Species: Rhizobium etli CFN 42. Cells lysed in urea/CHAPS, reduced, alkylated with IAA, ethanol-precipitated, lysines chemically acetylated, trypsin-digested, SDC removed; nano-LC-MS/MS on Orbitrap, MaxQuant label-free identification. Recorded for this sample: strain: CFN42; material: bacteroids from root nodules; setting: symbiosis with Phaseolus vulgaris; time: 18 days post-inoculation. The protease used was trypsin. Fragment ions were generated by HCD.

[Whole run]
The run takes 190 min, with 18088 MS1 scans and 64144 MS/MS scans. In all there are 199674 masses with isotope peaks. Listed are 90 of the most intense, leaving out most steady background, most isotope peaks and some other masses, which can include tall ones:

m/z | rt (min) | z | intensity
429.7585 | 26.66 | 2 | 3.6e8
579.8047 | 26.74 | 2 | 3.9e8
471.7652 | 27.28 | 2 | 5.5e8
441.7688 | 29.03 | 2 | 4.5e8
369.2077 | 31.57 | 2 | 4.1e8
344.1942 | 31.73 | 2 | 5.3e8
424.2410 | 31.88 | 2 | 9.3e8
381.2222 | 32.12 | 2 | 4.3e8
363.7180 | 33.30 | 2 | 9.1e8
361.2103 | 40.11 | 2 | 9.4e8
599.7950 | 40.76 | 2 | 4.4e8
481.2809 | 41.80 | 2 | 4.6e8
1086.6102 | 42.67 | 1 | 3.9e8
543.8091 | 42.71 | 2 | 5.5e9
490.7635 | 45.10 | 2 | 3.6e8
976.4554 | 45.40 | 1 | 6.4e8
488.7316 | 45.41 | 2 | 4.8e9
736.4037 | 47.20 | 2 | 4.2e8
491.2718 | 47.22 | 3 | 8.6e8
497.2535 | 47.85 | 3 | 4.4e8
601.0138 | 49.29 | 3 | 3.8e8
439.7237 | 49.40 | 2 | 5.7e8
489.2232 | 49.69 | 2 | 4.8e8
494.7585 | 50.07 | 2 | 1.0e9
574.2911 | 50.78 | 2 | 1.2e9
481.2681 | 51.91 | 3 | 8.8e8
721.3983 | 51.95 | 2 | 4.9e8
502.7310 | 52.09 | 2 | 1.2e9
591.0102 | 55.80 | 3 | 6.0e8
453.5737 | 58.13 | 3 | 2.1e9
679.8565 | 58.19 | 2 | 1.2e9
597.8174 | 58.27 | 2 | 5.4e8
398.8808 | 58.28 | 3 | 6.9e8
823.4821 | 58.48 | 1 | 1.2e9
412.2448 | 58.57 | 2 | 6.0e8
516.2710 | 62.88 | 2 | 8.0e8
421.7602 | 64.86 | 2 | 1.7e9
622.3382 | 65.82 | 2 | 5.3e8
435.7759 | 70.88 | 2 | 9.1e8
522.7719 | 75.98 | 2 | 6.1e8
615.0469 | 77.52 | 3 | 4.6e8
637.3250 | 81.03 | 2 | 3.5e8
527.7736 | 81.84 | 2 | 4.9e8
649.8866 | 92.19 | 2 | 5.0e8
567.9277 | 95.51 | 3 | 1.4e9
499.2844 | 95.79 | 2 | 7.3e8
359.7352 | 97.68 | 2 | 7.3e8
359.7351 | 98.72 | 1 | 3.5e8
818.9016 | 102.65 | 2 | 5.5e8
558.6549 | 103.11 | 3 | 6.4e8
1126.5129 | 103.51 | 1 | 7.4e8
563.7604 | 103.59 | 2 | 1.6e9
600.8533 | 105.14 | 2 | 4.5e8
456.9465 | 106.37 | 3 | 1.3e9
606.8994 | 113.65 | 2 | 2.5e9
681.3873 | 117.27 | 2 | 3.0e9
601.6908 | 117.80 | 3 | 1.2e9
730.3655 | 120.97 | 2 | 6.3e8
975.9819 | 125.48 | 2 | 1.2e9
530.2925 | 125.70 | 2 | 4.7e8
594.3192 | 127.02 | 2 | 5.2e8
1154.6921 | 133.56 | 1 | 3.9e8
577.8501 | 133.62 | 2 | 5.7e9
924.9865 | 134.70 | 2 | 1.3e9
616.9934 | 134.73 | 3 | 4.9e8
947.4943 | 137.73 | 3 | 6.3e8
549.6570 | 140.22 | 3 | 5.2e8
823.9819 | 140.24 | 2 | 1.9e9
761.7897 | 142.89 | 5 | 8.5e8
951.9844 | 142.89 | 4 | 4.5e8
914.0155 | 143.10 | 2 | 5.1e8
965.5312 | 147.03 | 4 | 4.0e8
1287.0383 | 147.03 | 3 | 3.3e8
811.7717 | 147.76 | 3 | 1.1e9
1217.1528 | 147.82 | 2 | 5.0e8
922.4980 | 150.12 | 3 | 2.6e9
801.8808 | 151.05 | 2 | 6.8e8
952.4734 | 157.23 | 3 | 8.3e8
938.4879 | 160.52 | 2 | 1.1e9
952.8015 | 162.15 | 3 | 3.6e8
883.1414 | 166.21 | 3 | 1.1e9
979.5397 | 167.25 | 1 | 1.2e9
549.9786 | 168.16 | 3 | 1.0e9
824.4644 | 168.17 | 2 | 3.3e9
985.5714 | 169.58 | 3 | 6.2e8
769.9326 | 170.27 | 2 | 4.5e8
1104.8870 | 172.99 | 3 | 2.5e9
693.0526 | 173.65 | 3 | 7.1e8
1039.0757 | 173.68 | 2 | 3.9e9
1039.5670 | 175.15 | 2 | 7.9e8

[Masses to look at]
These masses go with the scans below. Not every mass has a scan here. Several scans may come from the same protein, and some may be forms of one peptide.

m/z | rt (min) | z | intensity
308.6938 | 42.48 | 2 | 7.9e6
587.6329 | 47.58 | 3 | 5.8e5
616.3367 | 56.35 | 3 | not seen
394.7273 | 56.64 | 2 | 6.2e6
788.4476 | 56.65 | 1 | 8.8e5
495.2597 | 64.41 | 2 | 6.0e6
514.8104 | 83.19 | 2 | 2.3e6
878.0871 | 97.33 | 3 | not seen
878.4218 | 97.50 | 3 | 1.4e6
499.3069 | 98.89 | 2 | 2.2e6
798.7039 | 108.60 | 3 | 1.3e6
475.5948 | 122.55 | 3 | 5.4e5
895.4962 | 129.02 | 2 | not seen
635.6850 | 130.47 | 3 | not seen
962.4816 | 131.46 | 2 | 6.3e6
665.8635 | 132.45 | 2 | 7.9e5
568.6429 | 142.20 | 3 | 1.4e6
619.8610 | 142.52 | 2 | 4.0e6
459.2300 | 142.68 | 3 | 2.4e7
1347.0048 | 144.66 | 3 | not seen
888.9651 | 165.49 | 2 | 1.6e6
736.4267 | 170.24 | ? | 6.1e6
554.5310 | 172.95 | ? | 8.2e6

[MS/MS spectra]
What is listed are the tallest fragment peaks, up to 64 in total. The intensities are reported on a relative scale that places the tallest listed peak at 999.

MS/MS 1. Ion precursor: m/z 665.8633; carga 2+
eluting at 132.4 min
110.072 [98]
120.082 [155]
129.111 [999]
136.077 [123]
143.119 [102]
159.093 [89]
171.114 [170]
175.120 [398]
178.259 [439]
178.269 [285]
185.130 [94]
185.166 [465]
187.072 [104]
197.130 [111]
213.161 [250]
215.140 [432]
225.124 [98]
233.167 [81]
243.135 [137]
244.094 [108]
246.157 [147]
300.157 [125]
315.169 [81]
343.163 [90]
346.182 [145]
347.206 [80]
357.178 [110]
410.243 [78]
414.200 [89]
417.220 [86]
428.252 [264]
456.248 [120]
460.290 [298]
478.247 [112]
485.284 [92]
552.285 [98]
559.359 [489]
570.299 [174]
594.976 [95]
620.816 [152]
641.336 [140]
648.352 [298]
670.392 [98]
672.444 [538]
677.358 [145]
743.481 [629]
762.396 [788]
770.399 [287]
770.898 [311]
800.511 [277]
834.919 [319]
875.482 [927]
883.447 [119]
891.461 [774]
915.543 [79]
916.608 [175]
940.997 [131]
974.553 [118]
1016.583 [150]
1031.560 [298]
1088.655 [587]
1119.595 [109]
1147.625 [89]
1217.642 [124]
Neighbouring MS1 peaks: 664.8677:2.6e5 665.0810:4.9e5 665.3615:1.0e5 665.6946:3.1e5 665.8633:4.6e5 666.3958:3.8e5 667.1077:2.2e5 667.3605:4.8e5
Peaks accounted for: 143.12 (a2) | 171.11 (b2) | 175.12 (y1) | 244.09 (int GEG) | 246.16 (y2) | 300.16 (b3) | 343.16 (int GEGV) | 346.18 (int LMT) | 347.21 (y3) | 357.18 (b4) | 417.22 (int LMTA) | 428.25 (a5) | 456.25 (b5) | 478.25 (y4) | 648.35 (y6) | 762.40 (y7) | 875.48 (y8) | 974.55 (y9) | 1217.64 (y12)
Putative peptide: LGEGVINGLMTAR (99%)

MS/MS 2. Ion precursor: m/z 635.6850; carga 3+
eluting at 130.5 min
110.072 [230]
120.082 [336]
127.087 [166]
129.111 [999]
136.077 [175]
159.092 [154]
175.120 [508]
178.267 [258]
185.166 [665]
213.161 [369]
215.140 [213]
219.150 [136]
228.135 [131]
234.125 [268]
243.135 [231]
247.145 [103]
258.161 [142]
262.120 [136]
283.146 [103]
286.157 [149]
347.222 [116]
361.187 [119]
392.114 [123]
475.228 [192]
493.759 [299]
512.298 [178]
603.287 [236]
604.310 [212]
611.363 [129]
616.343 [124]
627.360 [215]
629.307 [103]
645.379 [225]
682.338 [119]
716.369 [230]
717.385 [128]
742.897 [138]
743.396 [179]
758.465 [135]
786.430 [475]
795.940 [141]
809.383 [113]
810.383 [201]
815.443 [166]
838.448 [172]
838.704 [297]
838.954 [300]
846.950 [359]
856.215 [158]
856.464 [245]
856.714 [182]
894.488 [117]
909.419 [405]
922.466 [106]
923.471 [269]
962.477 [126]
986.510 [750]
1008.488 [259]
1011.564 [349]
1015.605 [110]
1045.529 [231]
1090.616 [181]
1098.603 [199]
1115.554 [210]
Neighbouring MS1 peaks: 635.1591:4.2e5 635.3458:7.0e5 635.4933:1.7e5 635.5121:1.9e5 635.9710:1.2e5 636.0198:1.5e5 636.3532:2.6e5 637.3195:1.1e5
Peaks accounted for: 110.07 (immonium H) | 159.09 (immonium W) | 175.12 (y1) | 185.17 (a2) | 213.16 (b2) | 361.19 (y3) | 475.23 (y4) | 603.29 (y5) | 716.37 (y6) | 815.44 (y7) | 846.95 (y15(2+)) | 894.49 (b8) | 1011.56 (y9) | 1090.62 (b10) | 1098.60 (y10)
Putative peptide: VIAWLSHSPVVLQNADR (99%)
Looks chimeric with: VWM[Oxidation]EDIEPYDVHLSR, charge 3, m/z 635.64; its peaks: 286.16 (b2) | 512.30 (y4) | 611.36 (y5) | 986.51 (y8) | 1115.55 (y9)

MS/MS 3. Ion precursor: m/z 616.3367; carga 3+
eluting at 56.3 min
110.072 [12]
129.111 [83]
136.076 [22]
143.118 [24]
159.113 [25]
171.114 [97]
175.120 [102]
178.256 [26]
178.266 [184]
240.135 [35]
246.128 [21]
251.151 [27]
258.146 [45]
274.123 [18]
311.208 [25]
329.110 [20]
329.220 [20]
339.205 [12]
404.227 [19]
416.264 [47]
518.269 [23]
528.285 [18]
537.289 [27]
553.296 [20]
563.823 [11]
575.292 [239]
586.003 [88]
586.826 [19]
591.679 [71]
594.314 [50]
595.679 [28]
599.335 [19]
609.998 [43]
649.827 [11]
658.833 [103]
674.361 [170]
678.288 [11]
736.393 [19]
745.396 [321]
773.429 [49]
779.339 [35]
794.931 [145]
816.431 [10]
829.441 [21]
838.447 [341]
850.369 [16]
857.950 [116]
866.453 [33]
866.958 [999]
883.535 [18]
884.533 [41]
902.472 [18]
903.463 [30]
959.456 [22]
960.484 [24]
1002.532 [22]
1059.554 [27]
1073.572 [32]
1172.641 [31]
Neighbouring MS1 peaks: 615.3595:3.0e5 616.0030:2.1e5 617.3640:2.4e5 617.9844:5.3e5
Peaks accounted for: no ion series assigned
Putative peptide: no reliable match

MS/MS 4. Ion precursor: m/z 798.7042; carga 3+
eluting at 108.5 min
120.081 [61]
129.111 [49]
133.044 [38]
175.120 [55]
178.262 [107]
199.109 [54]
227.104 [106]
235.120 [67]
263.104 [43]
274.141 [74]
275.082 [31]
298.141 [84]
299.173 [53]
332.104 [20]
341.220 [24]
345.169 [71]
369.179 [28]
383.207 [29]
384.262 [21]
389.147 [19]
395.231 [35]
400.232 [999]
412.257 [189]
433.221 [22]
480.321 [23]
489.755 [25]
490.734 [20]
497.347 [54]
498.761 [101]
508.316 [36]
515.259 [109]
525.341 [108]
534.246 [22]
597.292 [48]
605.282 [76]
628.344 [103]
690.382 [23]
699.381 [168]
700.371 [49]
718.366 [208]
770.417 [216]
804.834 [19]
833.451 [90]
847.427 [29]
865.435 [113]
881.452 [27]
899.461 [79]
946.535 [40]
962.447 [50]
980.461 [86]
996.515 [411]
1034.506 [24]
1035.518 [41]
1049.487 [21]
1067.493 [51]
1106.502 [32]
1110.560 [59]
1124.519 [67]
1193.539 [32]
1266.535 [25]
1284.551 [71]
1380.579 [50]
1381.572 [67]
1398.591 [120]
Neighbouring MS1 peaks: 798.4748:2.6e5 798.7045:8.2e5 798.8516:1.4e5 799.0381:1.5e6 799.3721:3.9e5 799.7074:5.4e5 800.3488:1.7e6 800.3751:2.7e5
Peaks accounted for: 120.08 (immonium F) | 133.04 (immonium C(cam)) | 175.12 (y1) | 199.11 (int PE-28) | 227.10 (int PE) | 235.12 (b2) | 263.10 (int FD) | 275.08 (int C[Carbamidomethyl]N) | 298.14 (int PEA) | 299.17 (int NAL) | 332.10 (int GC[Carbamidomethyl]N) | 345.17 (b3-18) | 369.18 (int PEAA) | 383.21 (y4-17) | 400.23 (y4) | 433.22 (b8(2+)) | 489.76 (y10-18(2+)) | 490.73 (b9(2+)) | 498.76 (y10(2+)) | 515.26 (y5) | 534.25 (b5) | 597.29 (int PEAAID) | 605.28 (b6) | 628.34 (y6) | 699.38 (y7) | 718.37 (b7) | 770.42 (y8) | 847.43 (b8-18) | 865.44 (b8) | 881.45 (y9-18) | 899.46 (y9) | 962.45 (b9-18) | 980.46 (b9) | 996.52 (y10) | 1049.49 (b10-18) | 1067.49 (b10) | 1106.50 (b11-18) | 1110.56 (y11) | 1124.52 (b11) | 1266.54 (b12-18) | 1284.55 (b12) | 1380.58 (b13-18) | 1381.57 (b13-17) | 1398.59 (b13)
Putative peptide: HPQGNALFDSGC[Carbamidomethyl]NPEAAIDPGAR (99%)

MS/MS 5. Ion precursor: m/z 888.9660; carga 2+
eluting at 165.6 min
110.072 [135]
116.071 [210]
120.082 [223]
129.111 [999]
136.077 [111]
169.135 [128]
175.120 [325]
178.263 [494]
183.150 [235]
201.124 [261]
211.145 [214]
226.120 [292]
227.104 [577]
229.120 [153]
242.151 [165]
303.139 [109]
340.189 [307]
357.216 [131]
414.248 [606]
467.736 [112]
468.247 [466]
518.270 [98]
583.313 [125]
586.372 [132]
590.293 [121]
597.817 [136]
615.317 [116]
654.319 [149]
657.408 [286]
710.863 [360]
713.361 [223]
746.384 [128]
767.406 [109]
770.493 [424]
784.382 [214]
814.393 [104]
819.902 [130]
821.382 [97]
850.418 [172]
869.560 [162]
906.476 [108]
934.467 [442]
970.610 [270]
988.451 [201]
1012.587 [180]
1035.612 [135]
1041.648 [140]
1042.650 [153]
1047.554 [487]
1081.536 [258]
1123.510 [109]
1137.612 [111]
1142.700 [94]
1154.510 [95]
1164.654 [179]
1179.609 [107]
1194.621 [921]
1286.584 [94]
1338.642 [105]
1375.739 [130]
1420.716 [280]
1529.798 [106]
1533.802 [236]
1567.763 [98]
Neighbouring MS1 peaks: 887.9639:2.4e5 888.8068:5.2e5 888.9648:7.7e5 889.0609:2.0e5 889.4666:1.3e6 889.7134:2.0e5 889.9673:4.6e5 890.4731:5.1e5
Peaks accounted for: 110.07 (immonium H) | 116.07 (y1) | 120.08 (immonium F) | 183.15 (a2) | 201.12 (int LD-28) | 211.15 (b2) | 226.12 (y2-18) | 227.10 (y2-17) | 229.12 (int LD) | 242.15 (int LQ) | 340.19 (y3-17) | 357.22 (y3) | 467.74 (b9(2+)) | 468.25 (y4-18) | 583.31 (y5) | 597.82 (b11(2+)) | 710.86 (b13(2+)) | 713.36 (y6-17) | 767.41 (b14(2+)) | 906.48 (a9) | 934.47 (b9) | 1047.55 (b10) | 1194.62 (b11) | 1420.72 (b13) | 1533.80 (b14)
Putative peptide: LPLDETGAHIFPELQP (99%)

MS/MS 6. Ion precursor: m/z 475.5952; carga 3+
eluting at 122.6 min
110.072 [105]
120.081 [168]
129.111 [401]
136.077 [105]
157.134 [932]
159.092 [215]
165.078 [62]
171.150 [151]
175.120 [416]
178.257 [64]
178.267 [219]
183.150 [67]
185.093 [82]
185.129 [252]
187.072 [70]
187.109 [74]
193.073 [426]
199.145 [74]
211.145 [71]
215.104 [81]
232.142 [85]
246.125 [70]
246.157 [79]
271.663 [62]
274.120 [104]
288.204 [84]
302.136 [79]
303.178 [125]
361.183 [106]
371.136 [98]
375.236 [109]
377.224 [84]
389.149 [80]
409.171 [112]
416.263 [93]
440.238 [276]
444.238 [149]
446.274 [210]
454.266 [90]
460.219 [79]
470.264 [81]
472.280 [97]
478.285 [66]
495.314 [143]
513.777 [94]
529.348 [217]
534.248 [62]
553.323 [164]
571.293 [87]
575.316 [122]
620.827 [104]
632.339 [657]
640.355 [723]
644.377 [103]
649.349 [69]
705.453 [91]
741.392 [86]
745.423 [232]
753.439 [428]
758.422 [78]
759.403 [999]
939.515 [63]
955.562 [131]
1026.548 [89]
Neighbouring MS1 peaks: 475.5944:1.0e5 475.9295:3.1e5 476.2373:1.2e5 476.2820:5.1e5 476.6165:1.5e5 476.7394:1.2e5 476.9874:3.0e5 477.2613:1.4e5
Peaks accounted for: 110.07 (immonium H) | 157.13 (a2) | 159.09 (immonium W) | 175.12 (y1) | 185.13 (b2) | 232.14 (y2) | 302.14 (int VDS) | 303.18 (y3) | 371.14 (int DSW-18) | 377.22 (y7(2+)) | 389.15 (int DSW) | 440.24 (y4) | 470.26 (y8(2+)) | 513.78 (y9(2+)) | 553.32 (y5) | 571.29 (y10(2+)) | 620.83 (y11(2+)) | 640.36 (y6) | 753.44 (y7) | 939.52 (y8) | 1026.55 (y9)
Putative peptide: AIVDSWLSIHAGR (99%)

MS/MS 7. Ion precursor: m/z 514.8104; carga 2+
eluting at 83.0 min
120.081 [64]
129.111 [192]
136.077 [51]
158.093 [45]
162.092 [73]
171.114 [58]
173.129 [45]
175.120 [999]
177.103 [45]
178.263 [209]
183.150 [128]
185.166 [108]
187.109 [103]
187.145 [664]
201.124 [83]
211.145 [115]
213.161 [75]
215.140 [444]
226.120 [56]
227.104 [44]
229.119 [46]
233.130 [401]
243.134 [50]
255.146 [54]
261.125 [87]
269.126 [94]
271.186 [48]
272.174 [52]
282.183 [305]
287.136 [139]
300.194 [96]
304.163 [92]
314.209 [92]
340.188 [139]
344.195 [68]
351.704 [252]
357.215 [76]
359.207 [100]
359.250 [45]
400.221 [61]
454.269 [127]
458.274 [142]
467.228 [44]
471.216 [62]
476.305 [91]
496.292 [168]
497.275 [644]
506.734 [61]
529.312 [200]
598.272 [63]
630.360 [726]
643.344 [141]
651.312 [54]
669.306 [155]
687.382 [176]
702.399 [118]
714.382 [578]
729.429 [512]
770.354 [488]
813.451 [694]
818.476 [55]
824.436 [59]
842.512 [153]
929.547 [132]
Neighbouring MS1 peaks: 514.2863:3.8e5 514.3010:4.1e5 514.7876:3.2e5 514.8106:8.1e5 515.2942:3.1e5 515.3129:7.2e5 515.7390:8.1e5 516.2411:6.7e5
Peaks accounted for: 158.09 (y1-17) | 175.12 (y1) | 187.11 (b2) | 255.15 (y2-17) | 272.17 (y2) | 282.18 (b3-18) | 300.19 (b3) | 314.21 (int IVT) | 359.21 (y3) | 458.27 (y4) | 529.31 (y5) | 630.36 (y6) | 729.43 (y7) | 842.51 (y8) | 929.55 (y9)
Putative peptide: VSIVTAVSPR (99%)

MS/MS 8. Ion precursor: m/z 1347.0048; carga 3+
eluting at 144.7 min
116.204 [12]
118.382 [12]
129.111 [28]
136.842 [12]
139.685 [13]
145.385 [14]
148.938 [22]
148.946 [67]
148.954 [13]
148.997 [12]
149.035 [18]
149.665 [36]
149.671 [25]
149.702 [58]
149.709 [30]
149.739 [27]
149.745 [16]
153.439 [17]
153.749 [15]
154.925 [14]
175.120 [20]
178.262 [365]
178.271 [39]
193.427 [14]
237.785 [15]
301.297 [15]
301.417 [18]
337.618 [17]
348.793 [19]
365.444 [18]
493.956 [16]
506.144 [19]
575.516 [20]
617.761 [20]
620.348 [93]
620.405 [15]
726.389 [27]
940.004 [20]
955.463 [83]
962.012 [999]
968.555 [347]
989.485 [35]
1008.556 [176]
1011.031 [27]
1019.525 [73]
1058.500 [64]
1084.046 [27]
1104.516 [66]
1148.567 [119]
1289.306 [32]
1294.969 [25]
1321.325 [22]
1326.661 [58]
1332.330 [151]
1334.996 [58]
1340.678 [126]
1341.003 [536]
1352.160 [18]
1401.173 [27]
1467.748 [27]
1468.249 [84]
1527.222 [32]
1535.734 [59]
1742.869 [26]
Peaks accounted for: 175.12 (y1) | 620.35 (y12(2+)) | 726.39 (y14(2+)) | 962.01 (y18(2+)) | 968.56 (y10) | 989.49 (b8) | 1019.53 (y19(2+)) | 1058.50 (b18(2+)) | 1084.05 (y20(2+)) | 1104.52 (b9) | 1148.57 (y21(2+)) | 1340.68 (precursor-18(3+)) | 1341.00 (precursor-17(3+)) | 1467.75 (y27(2+)) | 1468.25 (y27(2+) M+1) | 1527.22 (b26-17(2+)) | 1535.73 (b26(2+)) | 1742.87 (b15)
Putative peptide: RRPESFSEDIVLTPDEEDPFINPDRDPSAVAVATPR isolated at M+1 (90%)

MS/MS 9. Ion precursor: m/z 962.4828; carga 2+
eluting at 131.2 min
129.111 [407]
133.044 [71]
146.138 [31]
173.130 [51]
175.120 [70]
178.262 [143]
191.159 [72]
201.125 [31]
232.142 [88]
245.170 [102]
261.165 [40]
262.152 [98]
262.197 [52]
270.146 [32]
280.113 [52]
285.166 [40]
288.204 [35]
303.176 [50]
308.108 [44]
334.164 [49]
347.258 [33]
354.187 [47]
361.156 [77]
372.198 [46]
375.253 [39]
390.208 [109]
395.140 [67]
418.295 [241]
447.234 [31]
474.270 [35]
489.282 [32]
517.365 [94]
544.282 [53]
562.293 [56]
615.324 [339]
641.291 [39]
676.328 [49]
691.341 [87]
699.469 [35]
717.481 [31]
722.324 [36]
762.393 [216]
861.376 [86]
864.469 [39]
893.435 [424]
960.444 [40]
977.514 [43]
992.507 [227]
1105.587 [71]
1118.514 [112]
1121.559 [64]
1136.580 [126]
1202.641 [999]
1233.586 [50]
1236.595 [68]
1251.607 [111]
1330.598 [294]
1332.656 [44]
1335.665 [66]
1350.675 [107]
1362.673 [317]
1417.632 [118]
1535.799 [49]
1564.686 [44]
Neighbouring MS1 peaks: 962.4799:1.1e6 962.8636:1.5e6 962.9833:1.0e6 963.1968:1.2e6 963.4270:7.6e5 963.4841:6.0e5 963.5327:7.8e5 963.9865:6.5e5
Peaks accounted for: no ion series assigned
Putative peptide: no reliable match

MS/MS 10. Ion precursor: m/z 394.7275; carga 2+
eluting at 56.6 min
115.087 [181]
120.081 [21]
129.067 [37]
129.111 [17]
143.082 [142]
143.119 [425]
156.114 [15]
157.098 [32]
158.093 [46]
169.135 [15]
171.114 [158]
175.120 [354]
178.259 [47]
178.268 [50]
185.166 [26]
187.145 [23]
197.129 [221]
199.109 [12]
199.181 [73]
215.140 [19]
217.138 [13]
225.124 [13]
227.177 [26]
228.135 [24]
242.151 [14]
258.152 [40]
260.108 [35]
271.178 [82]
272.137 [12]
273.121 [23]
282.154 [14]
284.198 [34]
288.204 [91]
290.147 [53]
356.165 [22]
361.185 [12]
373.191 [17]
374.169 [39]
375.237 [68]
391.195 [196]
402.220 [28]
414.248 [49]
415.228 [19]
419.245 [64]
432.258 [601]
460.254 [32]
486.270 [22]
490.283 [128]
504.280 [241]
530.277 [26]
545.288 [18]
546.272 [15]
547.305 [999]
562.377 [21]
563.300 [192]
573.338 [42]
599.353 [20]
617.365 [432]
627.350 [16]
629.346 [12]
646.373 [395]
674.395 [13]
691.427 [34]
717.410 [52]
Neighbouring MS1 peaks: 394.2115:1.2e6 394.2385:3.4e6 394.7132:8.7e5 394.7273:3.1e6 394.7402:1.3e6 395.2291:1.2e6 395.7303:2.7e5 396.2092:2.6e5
Peaks accounted for: 115.09 (a2) | 129.07 (int GA) | 143.08 (b2) | 143.12 (int AV-28) | 157.10 (int VG) | 158.09 (y1-17) | 171.11 (int AV) | 175.12 (y1) | 228.14 (int AVG) | 242.15 (b3) | 260.11 (int GAM) | 271.18 (y2-17) | 288.20 (y2) | 373.19 (int GAML) | 402.22 (y3-17) | 419.25 (y3) | 490.28 (y4) | 530.28 (y5-17) | 547.31 (y5) | 629.35 (y6-17) | 646.37 (y6) | 717.41 (y7)
Putative peptide: AAVGAMLR (99%)

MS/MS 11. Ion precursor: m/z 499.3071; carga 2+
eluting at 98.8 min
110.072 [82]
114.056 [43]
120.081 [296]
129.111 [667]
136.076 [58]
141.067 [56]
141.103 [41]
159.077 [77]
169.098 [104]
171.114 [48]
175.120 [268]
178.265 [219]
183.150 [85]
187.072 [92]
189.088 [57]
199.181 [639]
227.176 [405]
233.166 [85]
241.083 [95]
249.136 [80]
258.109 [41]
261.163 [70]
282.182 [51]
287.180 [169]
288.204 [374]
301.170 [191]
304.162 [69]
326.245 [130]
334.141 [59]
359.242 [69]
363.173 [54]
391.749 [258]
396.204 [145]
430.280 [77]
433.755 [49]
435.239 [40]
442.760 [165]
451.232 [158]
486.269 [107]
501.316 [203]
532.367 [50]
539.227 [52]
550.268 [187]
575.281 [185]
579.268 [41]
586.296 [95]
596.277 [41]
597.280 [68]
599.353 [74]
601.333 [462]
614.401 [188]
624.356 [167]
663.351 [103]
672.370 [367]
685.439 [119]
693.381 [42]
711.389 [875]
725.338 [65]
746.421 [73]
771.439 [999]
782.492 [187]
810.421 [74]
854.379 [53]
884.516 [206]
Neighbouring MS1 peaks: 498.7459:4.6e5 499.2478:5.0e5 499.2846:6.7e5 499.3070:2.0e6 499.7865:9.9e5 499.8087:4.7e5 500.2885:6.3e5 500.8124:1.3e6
Peaks accounted for: 141.10 (int AP-28) | 169.10 (int AP) | 171.11 (int VA) | 175.12 (y1) | 199.18 (a2) | 227.18 (b2) | 288.20 (y2) | 301.17 (y5(2+)) | 326.25 (b3) | 433.76 (y8-18(2+)) | 442.76 (y8(2+)) | 486.27 (y4-18) | 601.33 (y5) | 672.37 (y6) | 771.44 (y7) | 884.52 (y8)
Putative peptide: LIVAPTDLR (99%)
Looks chimeric with: DTPAIAAALR, charge 2, m/z 499.79; its peaks: 359.24 (y3) | 430.28 (y4) | 501.32 (y5) | 614.40 (y6) | 685.44 (y7) | 782.49 (y8)

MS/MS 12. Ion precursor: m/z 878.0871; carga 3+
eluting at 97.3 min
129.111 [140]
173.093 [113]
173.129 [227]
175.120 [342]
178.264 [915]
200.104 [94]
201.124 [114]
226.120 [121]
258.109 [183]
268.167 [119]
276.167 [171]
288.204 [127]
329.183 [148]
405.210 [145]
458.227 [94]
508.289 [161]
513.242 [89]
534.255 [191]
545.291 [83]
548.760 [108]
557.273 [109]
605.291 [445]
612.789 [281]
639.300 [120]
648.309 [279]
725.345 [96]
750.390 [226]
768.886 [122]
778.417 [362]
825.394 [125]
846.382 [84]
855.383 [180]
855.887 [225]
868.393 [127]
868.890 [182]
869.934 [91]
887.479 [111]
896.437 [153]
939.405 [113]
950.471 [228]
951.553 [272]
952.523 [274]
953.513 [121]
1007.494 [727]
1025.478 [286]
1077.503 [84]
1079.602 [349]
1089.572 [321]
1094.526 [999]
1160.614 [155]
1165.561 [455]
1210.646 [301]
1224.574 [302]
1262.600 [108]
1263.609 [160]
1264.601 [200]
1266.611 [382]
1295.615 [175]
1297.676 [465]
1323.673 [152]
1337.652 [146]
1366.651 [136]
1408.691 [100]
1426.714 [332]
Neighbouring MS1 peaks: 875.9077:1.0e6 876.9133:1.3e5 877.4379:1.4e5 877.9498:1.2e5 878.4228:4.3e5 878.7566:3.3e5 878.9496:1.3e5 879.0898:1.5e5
Peaks accounted for: 173.09 (b2) | 175.12 (y1) | 200.10 (int AQ) | 258.11 (int GAE) | 268.17 (b3-18) | 288.20 (y2) | 508.29 (y4) | 513.24 (b9(2+)) | 548.76 (b10(2+)) | 612.79 (b11(2+)) | 639.30 (b12-18(2+)) | 648.31 (b12(2+)) | 725.35 (b14-18(2+)) | 750.39 (y6) | 825.39 (b7) | 896.44 (b8) | 950.47 (y8) | 1007.49 (y9) | 1025.48 (b9) | 1077.50 (y10-17) | 1094.53 (y10) | 1165.56 (y11) | 1224.57 (b11) | 1266.61 (y12) | 1295.62 (b12) | 1337.65 (y13) | 1366.65 (b13) | 1408.69 (y14)
Putative peptide: ATILC[Carbamidomethyl]HEAEAQAATASGAENQGYLR (99%)

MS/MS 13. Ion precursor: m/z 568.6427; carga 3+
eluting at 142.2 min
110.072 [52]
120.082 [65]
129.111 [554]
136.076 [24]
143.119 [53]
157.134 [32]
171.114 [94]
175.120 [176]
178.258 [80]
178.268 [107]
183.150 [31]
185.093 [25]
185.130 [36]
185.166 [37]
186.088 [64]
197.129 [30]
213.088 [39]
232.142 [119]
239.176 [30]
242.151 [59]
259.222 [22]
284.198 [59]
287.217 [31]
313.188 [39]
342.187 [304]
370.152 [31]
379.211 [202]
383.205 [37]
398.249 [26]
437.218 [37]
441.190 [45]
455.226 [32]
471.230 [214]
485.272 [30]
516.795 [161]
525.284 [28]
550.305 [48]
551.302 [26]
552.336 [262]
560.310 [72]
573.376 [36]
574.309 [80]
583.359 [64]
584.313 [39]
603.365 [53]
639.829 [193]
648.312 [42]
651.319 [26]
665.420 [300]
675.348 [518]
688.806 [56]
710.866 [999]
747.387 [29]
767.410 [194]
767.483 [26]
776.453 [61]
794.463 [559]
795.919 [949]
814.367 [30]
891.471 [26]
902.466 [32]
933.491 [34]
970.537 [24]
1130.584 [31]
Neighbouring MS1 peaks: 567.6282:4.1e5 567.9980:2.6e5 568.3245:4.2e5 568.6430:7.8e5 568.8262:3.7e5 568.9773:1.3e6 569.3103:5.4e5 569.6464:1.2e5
Peaks accounted for: 120.08 (immonium F) | 143.12 (a2) | 157.13 (int IA-28) | 171.11 (b2) | 175.12 (y1) | 185.13 (int IA) | 242.15 (int GIA) | 284.20 (b3) | 313.19 (int GIAA) | 516.80 (y8(2+)) | 574.31 (y9(2+)) | 603.37 (y5) | 639.83 (y10(2+)) | 675.35 (y11(2+)) | 710.87 (y12(2+)) | 767.41 (y13(2+)) | 795.92 (y14(2+)) | 902.47 (y7-17) | 1130.58 (y9-17)
Putative peptide: IGIAAMDLC[Carbamidomethyl]RPLAFR (99%)

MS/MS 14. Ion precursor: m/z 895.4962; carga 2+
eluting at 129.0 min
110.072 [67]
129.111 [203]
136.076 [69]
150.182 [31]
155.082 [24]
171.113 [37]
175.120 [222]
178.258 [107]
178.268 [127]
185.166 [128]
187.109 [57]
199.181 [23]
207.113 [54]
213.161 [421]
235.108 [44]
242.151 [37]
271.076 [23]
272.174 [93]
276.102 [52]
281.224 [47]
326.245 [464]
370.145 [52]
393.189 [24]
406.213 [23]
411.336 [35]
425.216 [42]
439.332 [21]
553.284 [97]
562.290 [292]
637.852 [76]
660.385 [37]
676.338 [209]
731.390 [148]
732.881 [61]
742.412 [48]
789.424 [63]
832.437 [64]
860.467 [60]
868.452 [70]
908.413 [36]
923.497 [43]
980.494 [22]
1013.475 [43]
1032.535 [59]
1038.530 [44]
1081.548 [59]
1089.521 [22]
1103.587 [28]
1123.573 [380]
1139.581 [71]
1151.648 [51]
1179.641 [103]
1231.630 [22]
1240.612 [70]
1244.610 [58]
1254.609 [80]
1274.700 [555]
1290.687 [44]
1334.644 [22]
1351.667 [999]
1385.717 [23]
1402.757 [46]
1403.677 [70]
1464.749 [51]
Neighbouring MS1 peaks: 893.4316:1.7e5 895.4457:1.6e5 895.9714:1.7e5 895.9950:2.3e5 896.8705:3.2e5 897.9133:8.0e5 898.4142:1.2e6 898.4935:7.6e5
Peaks accounted for: 110.07 (immonium H) | 155.08 (int PG) | 171.11 (int VA) | 175.12 (y1) | 185.17 (a2) | 213.16 (b2) | 326.25 (b3) | 393.19 (int PGHT) | 411.34 (a4) | 439.33 (b4) | 553.28 (y11-18(2+)) | 562.29 (y11(2+)) | 676.34 (y13(2+)) | 731.39 (y7) | 732.88 (y14(2+)) | 789.42 (y15(2+)) | 832.44 (y8) | 1123.57 (y11) | 1254.61 (y12) | 1334.64 (y13-17) | 1351.67 (y13) | 1464.75 (y14)
Putative peptide: IVLLPMPGHTPGMTVAR (99%)

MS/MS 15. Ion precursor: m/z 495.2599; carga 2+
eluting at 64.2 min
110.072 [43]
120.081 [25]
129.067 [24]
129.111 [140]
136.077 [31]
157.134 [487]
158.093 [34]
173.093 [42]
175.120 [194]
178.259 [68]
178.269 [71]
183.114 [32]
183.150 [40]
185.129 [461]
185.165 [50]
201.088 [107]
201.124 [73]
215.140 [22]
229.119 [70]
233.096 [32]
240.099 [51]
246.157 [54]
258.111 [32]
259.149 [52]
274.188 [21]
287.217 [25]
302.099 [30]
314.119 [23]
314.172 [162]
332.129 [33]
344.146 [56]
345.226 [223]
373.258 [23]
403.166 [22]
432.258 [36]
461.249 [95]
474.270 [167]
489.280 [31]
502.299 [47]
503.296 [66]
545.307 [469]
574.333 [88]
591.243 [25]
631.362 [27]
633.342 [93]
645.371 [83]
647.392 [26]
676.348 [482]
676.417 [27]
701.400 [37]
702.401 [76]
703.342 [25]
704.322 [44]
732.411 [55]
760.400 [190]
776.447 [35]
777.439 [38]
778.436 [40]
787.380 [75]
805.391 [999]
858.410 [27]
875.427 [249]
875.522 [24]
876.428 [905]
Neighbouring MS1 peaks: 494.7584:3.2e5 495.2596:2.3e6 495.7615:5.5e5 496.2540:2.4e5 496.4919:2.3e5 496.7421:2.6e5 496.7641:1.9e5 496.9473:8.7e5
Peaks accounted for: 157.13 (a2) | 158.09 (y1-17) | 173.09 (int AE-28) | 175.12 (y1) | 185.13 (b2) | 201.09 (int AE) | 240.10 (int AEG-18) | 258.11 (int AEG) | 314.12 (int AEM-18) | 314.17 (b3) | 332.13 (int AEM) | 345.23 (y3) | 403.17 (int AEMA) | 474.27 (y4) | 545.31 (y5) | 676.35 (y6) | 787.38 (y7-18) | 805.39 (y7) | 876.43 (y8)
Putative peptide: IAEMAEGIR (99%)

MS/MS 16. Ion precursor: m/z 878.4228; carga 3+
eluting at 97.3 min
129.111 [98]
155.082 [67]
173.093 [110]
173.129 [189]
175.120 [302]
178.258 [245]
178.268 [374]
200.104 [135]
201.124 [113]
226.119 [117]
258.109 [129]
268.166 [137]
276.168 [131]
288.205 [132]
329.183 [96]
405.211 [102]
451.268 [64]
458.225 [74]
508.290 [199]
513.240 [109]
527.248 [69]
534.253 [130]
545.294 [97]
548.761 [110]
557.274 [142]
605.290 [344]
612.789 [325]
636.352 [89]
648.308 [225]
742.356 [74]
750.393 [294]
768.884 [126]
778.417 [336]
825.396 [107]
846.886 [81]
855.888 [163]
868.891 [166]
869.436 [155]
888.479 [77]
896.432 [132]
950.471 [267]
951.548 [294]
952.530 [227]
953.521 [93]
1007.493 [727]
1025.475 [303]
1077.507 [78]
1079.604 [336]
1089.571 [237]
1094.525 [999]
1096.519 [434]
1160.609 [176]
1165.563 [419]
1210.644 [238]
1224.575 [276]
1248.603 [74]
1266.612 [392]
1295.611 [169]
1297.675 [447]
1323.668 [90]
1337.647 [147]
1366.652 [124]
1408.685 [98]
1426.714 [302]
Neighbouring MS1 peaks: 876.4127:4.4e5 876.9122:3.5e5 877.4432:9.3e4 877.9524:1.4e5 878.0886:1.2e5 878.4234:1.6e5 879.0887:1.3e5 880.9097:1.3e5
Peaks accounted for: 155.08 (b2-18) | 173.09 (b2) | 175.12 (y1) | 200.10 (int AQ) | 258.11 (int GAE) | 268.17 (b3-18) | 288.21 (y2) | 451.27 (y3) | 508.29 (y4) | 513.24 (b9(2+)) | 548.76 (b10(2+)) | 612.79 (b11(2+)) | 636.35 (y5) | 648.31 (b12(2+)) | 750.39 (y6) | 768.88 (y15(2+)) | 825.40 (b7) | 896.43 (b8) | 950.47 (y8) | 1007.49 (y9) | 1025.48 (b9) | 1077.51 (y10-17) | 1094.53 (y10) | 1096.52 (b10) | 1165.56 (y11) | 1224.58 (b11) | 1248.60 (y12-18) | 1266.61 (y12) | 1295.61 (b12) | 1337.65 (y13) | 1366.65 (b13) | 1408.69 (y14)
Putative peptide: ATILC[Carbamidomethyl]HEAEAQAATASGAENQGYLR isolated at M+1 (99%)

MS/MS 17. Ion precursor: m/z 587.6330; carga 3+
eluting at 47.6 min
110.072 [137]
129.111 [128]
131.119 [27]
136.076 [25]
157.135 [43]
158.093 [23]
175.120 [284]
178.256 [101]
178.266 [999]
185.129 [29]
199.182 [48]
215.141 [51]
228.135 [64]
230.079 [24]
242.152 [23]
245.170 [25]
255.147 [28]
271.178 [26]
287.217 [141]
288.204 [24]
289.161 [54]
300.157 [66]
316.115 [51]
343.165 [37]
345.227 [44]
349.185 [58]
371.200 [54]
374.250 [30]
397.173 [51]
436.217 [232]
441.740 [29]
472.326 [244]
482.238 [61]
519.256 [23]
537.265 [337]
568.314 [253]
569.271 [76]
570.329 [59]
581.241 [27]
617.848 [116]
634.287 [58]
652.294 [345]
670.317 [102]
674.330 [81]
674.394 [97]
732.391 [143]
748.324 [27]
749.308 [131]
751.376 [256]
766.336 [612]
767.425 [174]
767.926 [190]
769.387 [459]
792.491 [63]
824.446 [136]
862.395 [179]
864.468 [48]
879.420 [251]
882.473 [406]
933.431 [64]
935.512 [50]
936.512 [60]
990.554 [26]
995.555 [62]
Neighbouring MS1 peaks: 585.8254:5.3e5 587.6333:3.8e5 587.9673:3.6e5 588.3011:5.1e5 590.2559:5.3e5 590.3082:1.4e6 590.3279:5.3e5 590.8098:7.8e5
Peaks accounted for: 110.07 (immonium H) | 158.09 (y1-17) | 175.12 (y1) | 228.14 (int LN) | 230.08 (int ND) | 343.17 (int LND) | 349.19 (y3) | 436.22 (y4) | 441.74 (b9(2+)) | 482.24 (b5) | 519.26 (y5-18) | 537.27 (y5) | 569.27 (b6) | 634.29 (y6-18) | 652.29 (y6) | 670.32 (b7) | 748.32 (y7-18) | 749.31 (y7-17) | 751.38 (b8-18) | 766.34 (y7) | 769.39 (b8) | 862.40 (y8-17) | 864.47 (b9-18) | 879.42 (y8) | 882.47 (b9) | 995.56 (b10)
Putative peptide: TTAAHSTVILNDTSSSR (99%)

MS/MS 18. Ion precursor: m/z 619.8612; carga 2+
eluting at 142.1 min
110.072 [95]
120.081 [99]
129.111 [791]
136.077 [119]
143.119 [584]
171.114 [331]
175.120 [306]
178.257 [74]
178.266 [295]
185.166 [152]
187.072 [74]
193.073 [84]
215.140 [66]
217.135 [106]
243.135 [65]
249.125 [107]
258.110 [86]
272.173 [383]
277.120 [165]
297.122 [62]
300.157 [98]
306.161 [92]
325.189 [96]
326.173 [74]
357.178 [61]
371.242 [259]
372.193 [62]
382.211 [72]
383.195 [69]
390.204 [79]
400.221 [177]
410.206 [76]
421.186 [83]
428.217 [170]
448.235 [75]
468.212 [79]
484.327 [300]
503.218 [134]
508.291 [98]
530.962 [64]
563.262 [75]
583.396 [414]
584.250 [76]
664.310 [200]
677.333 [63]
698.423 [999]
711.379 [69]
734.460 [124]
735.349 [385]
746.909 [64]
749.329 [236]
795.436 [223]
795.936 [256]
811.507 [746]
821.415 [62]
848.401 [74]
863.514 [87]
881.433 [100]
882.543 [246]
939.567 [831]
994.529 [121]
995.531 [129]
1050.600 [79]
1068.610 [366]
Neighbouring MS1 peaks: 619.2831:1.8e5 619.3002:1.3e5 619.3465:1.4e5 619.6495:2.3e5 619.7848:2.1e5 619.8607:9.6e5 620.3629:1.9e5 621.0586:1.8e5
Peaks accounted for: 143.12 (a2) | 171.11 (b2) | 175.12 (y1) | 187.07 (int EG) | 215.14 (int LE-28) | 243.14 (int LE) | 258.11 (int EGA) | 272.17 (y2) | 300.16 (b3) | 357.18 (b4) | 371.24 (y3) | 400.22 (a5) | 410.21 (b5-18) | 428.22 (b5) | 484.33 (y4) | 583.40 (y5) | 698.42 (y6) | 811.51 (y7) | 882.54 (y8) | 939.57 (y9) | 1050.60 (y10-18) | 1068.61 (y10)
Putative peptide: GLEGAIDVIVPR (99%)

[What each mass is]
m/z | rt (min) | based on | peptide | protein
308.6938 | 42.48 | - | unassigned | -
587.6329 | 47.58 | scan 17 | TTAAHSTVILNDTSSSR | Hypothetical conserved protein (Q2K2T5)
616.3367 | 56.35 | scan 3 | unassigned | -
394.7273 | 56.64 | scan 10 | AAVGAMLR | proA
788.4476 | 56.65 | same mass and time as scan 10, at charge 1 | AAVGAMLR | proA
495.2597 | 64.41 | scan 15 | IAEMAEGIR | proA
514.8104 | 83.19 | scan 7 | VSIVTAVSPR | RHE_CH02332 (or a close relative)
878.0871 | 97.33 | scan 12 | ATILC[Carbamidomethyl]HEAEAQAATASGAENQGYLR | quorum-quenching N-acyl-homoserine lactonase (Q8KKV8)
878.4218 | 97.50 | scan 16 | ATILC[Carbamidomethyl]HEAEAQAATASGAENQGYLR isolated at M+1 | quorum-quenching N-acyl-homoserine lactonase (Q8KKV8)
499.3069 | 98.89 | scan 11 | LIVAPTDLR | Hypothetical conserved protein (Q2K2T5)
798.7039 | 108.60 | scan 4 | HPQGNALFDSGC[Carbamidomethyl]NPEAAIDPGAR | quorum-quenching N-acyl-homoserine lactonase (Q8KKV8)
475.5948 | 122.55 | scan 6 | AIVDSWLSIHAGR | Hypothetical conserved protein (Q2K2T5)
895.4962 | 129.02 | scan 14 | IVLLPMPGHTPGMTVAR | quorum-quenching N-acyl-homoserine lactonase (Q8KKV8)
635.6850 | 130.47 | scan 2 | VIAWLSHSPVVLQNADR | Hypothetical conserved protein (Q2K2T5)
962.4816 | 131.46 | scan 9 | unassigned | -
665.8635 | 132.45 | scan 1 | LGEGVINGLMTAR | RHE_CH02332 (or a close relative)
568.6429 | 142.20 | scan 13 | IGIAAMDLC[Carbamidomethyl]RPLAFR | RHE_CH02332 (or a close relative)
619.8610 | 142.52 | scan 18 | GLEGAIDVIVPR | proA
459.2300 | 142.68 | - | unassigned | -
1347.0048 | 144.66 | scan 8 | RRPESFSEDIVLTPDEEDPFINPDRDPSAVAVATPR isolated at M+1 | RHE_CH02332
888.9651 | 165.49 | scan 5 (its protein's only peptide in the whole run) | LPLDETGAHIFPELQP | Hypothetical conserved protein (Q2KCS9) (rests on one peptide)
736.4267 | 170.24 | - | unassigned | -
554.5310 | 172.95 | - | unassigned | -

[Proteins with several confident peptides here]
- Scans 1, 7, 8 and 13: 4 peptides of UPF0283 membrane protein RHE_CH02332 (RHE_CH02332, Q2K7S4). These scans cover residues 36-71, 226-235 and 307-334 of its 359 residues. 3 of the peptides could also come from a close relative.
- Scans 2, 6, 11 and 17: 4 peptides of Hypothetical conserved protein (RHE_CH04108, Q2K2T5). These scans cover residues 32-40, 106-118, 133-149 and 372-388 of its 547 residues.
- Scans 4, 12, 14 and 16: 3 peptides of quorum-quenching N-acyl-homoserine lactonase (RHE_PD00028, Q8KKV8). These scans cover residues 39-61, 115-139 and 163-179 of its 253 residues.
- Scans 10, 15 and 18: 3 peptides of Gamma-glutamyl phosphate reductase (proA, Q2K2X4). These scans cover residues 86-94 and 195-214 of its 427 residues.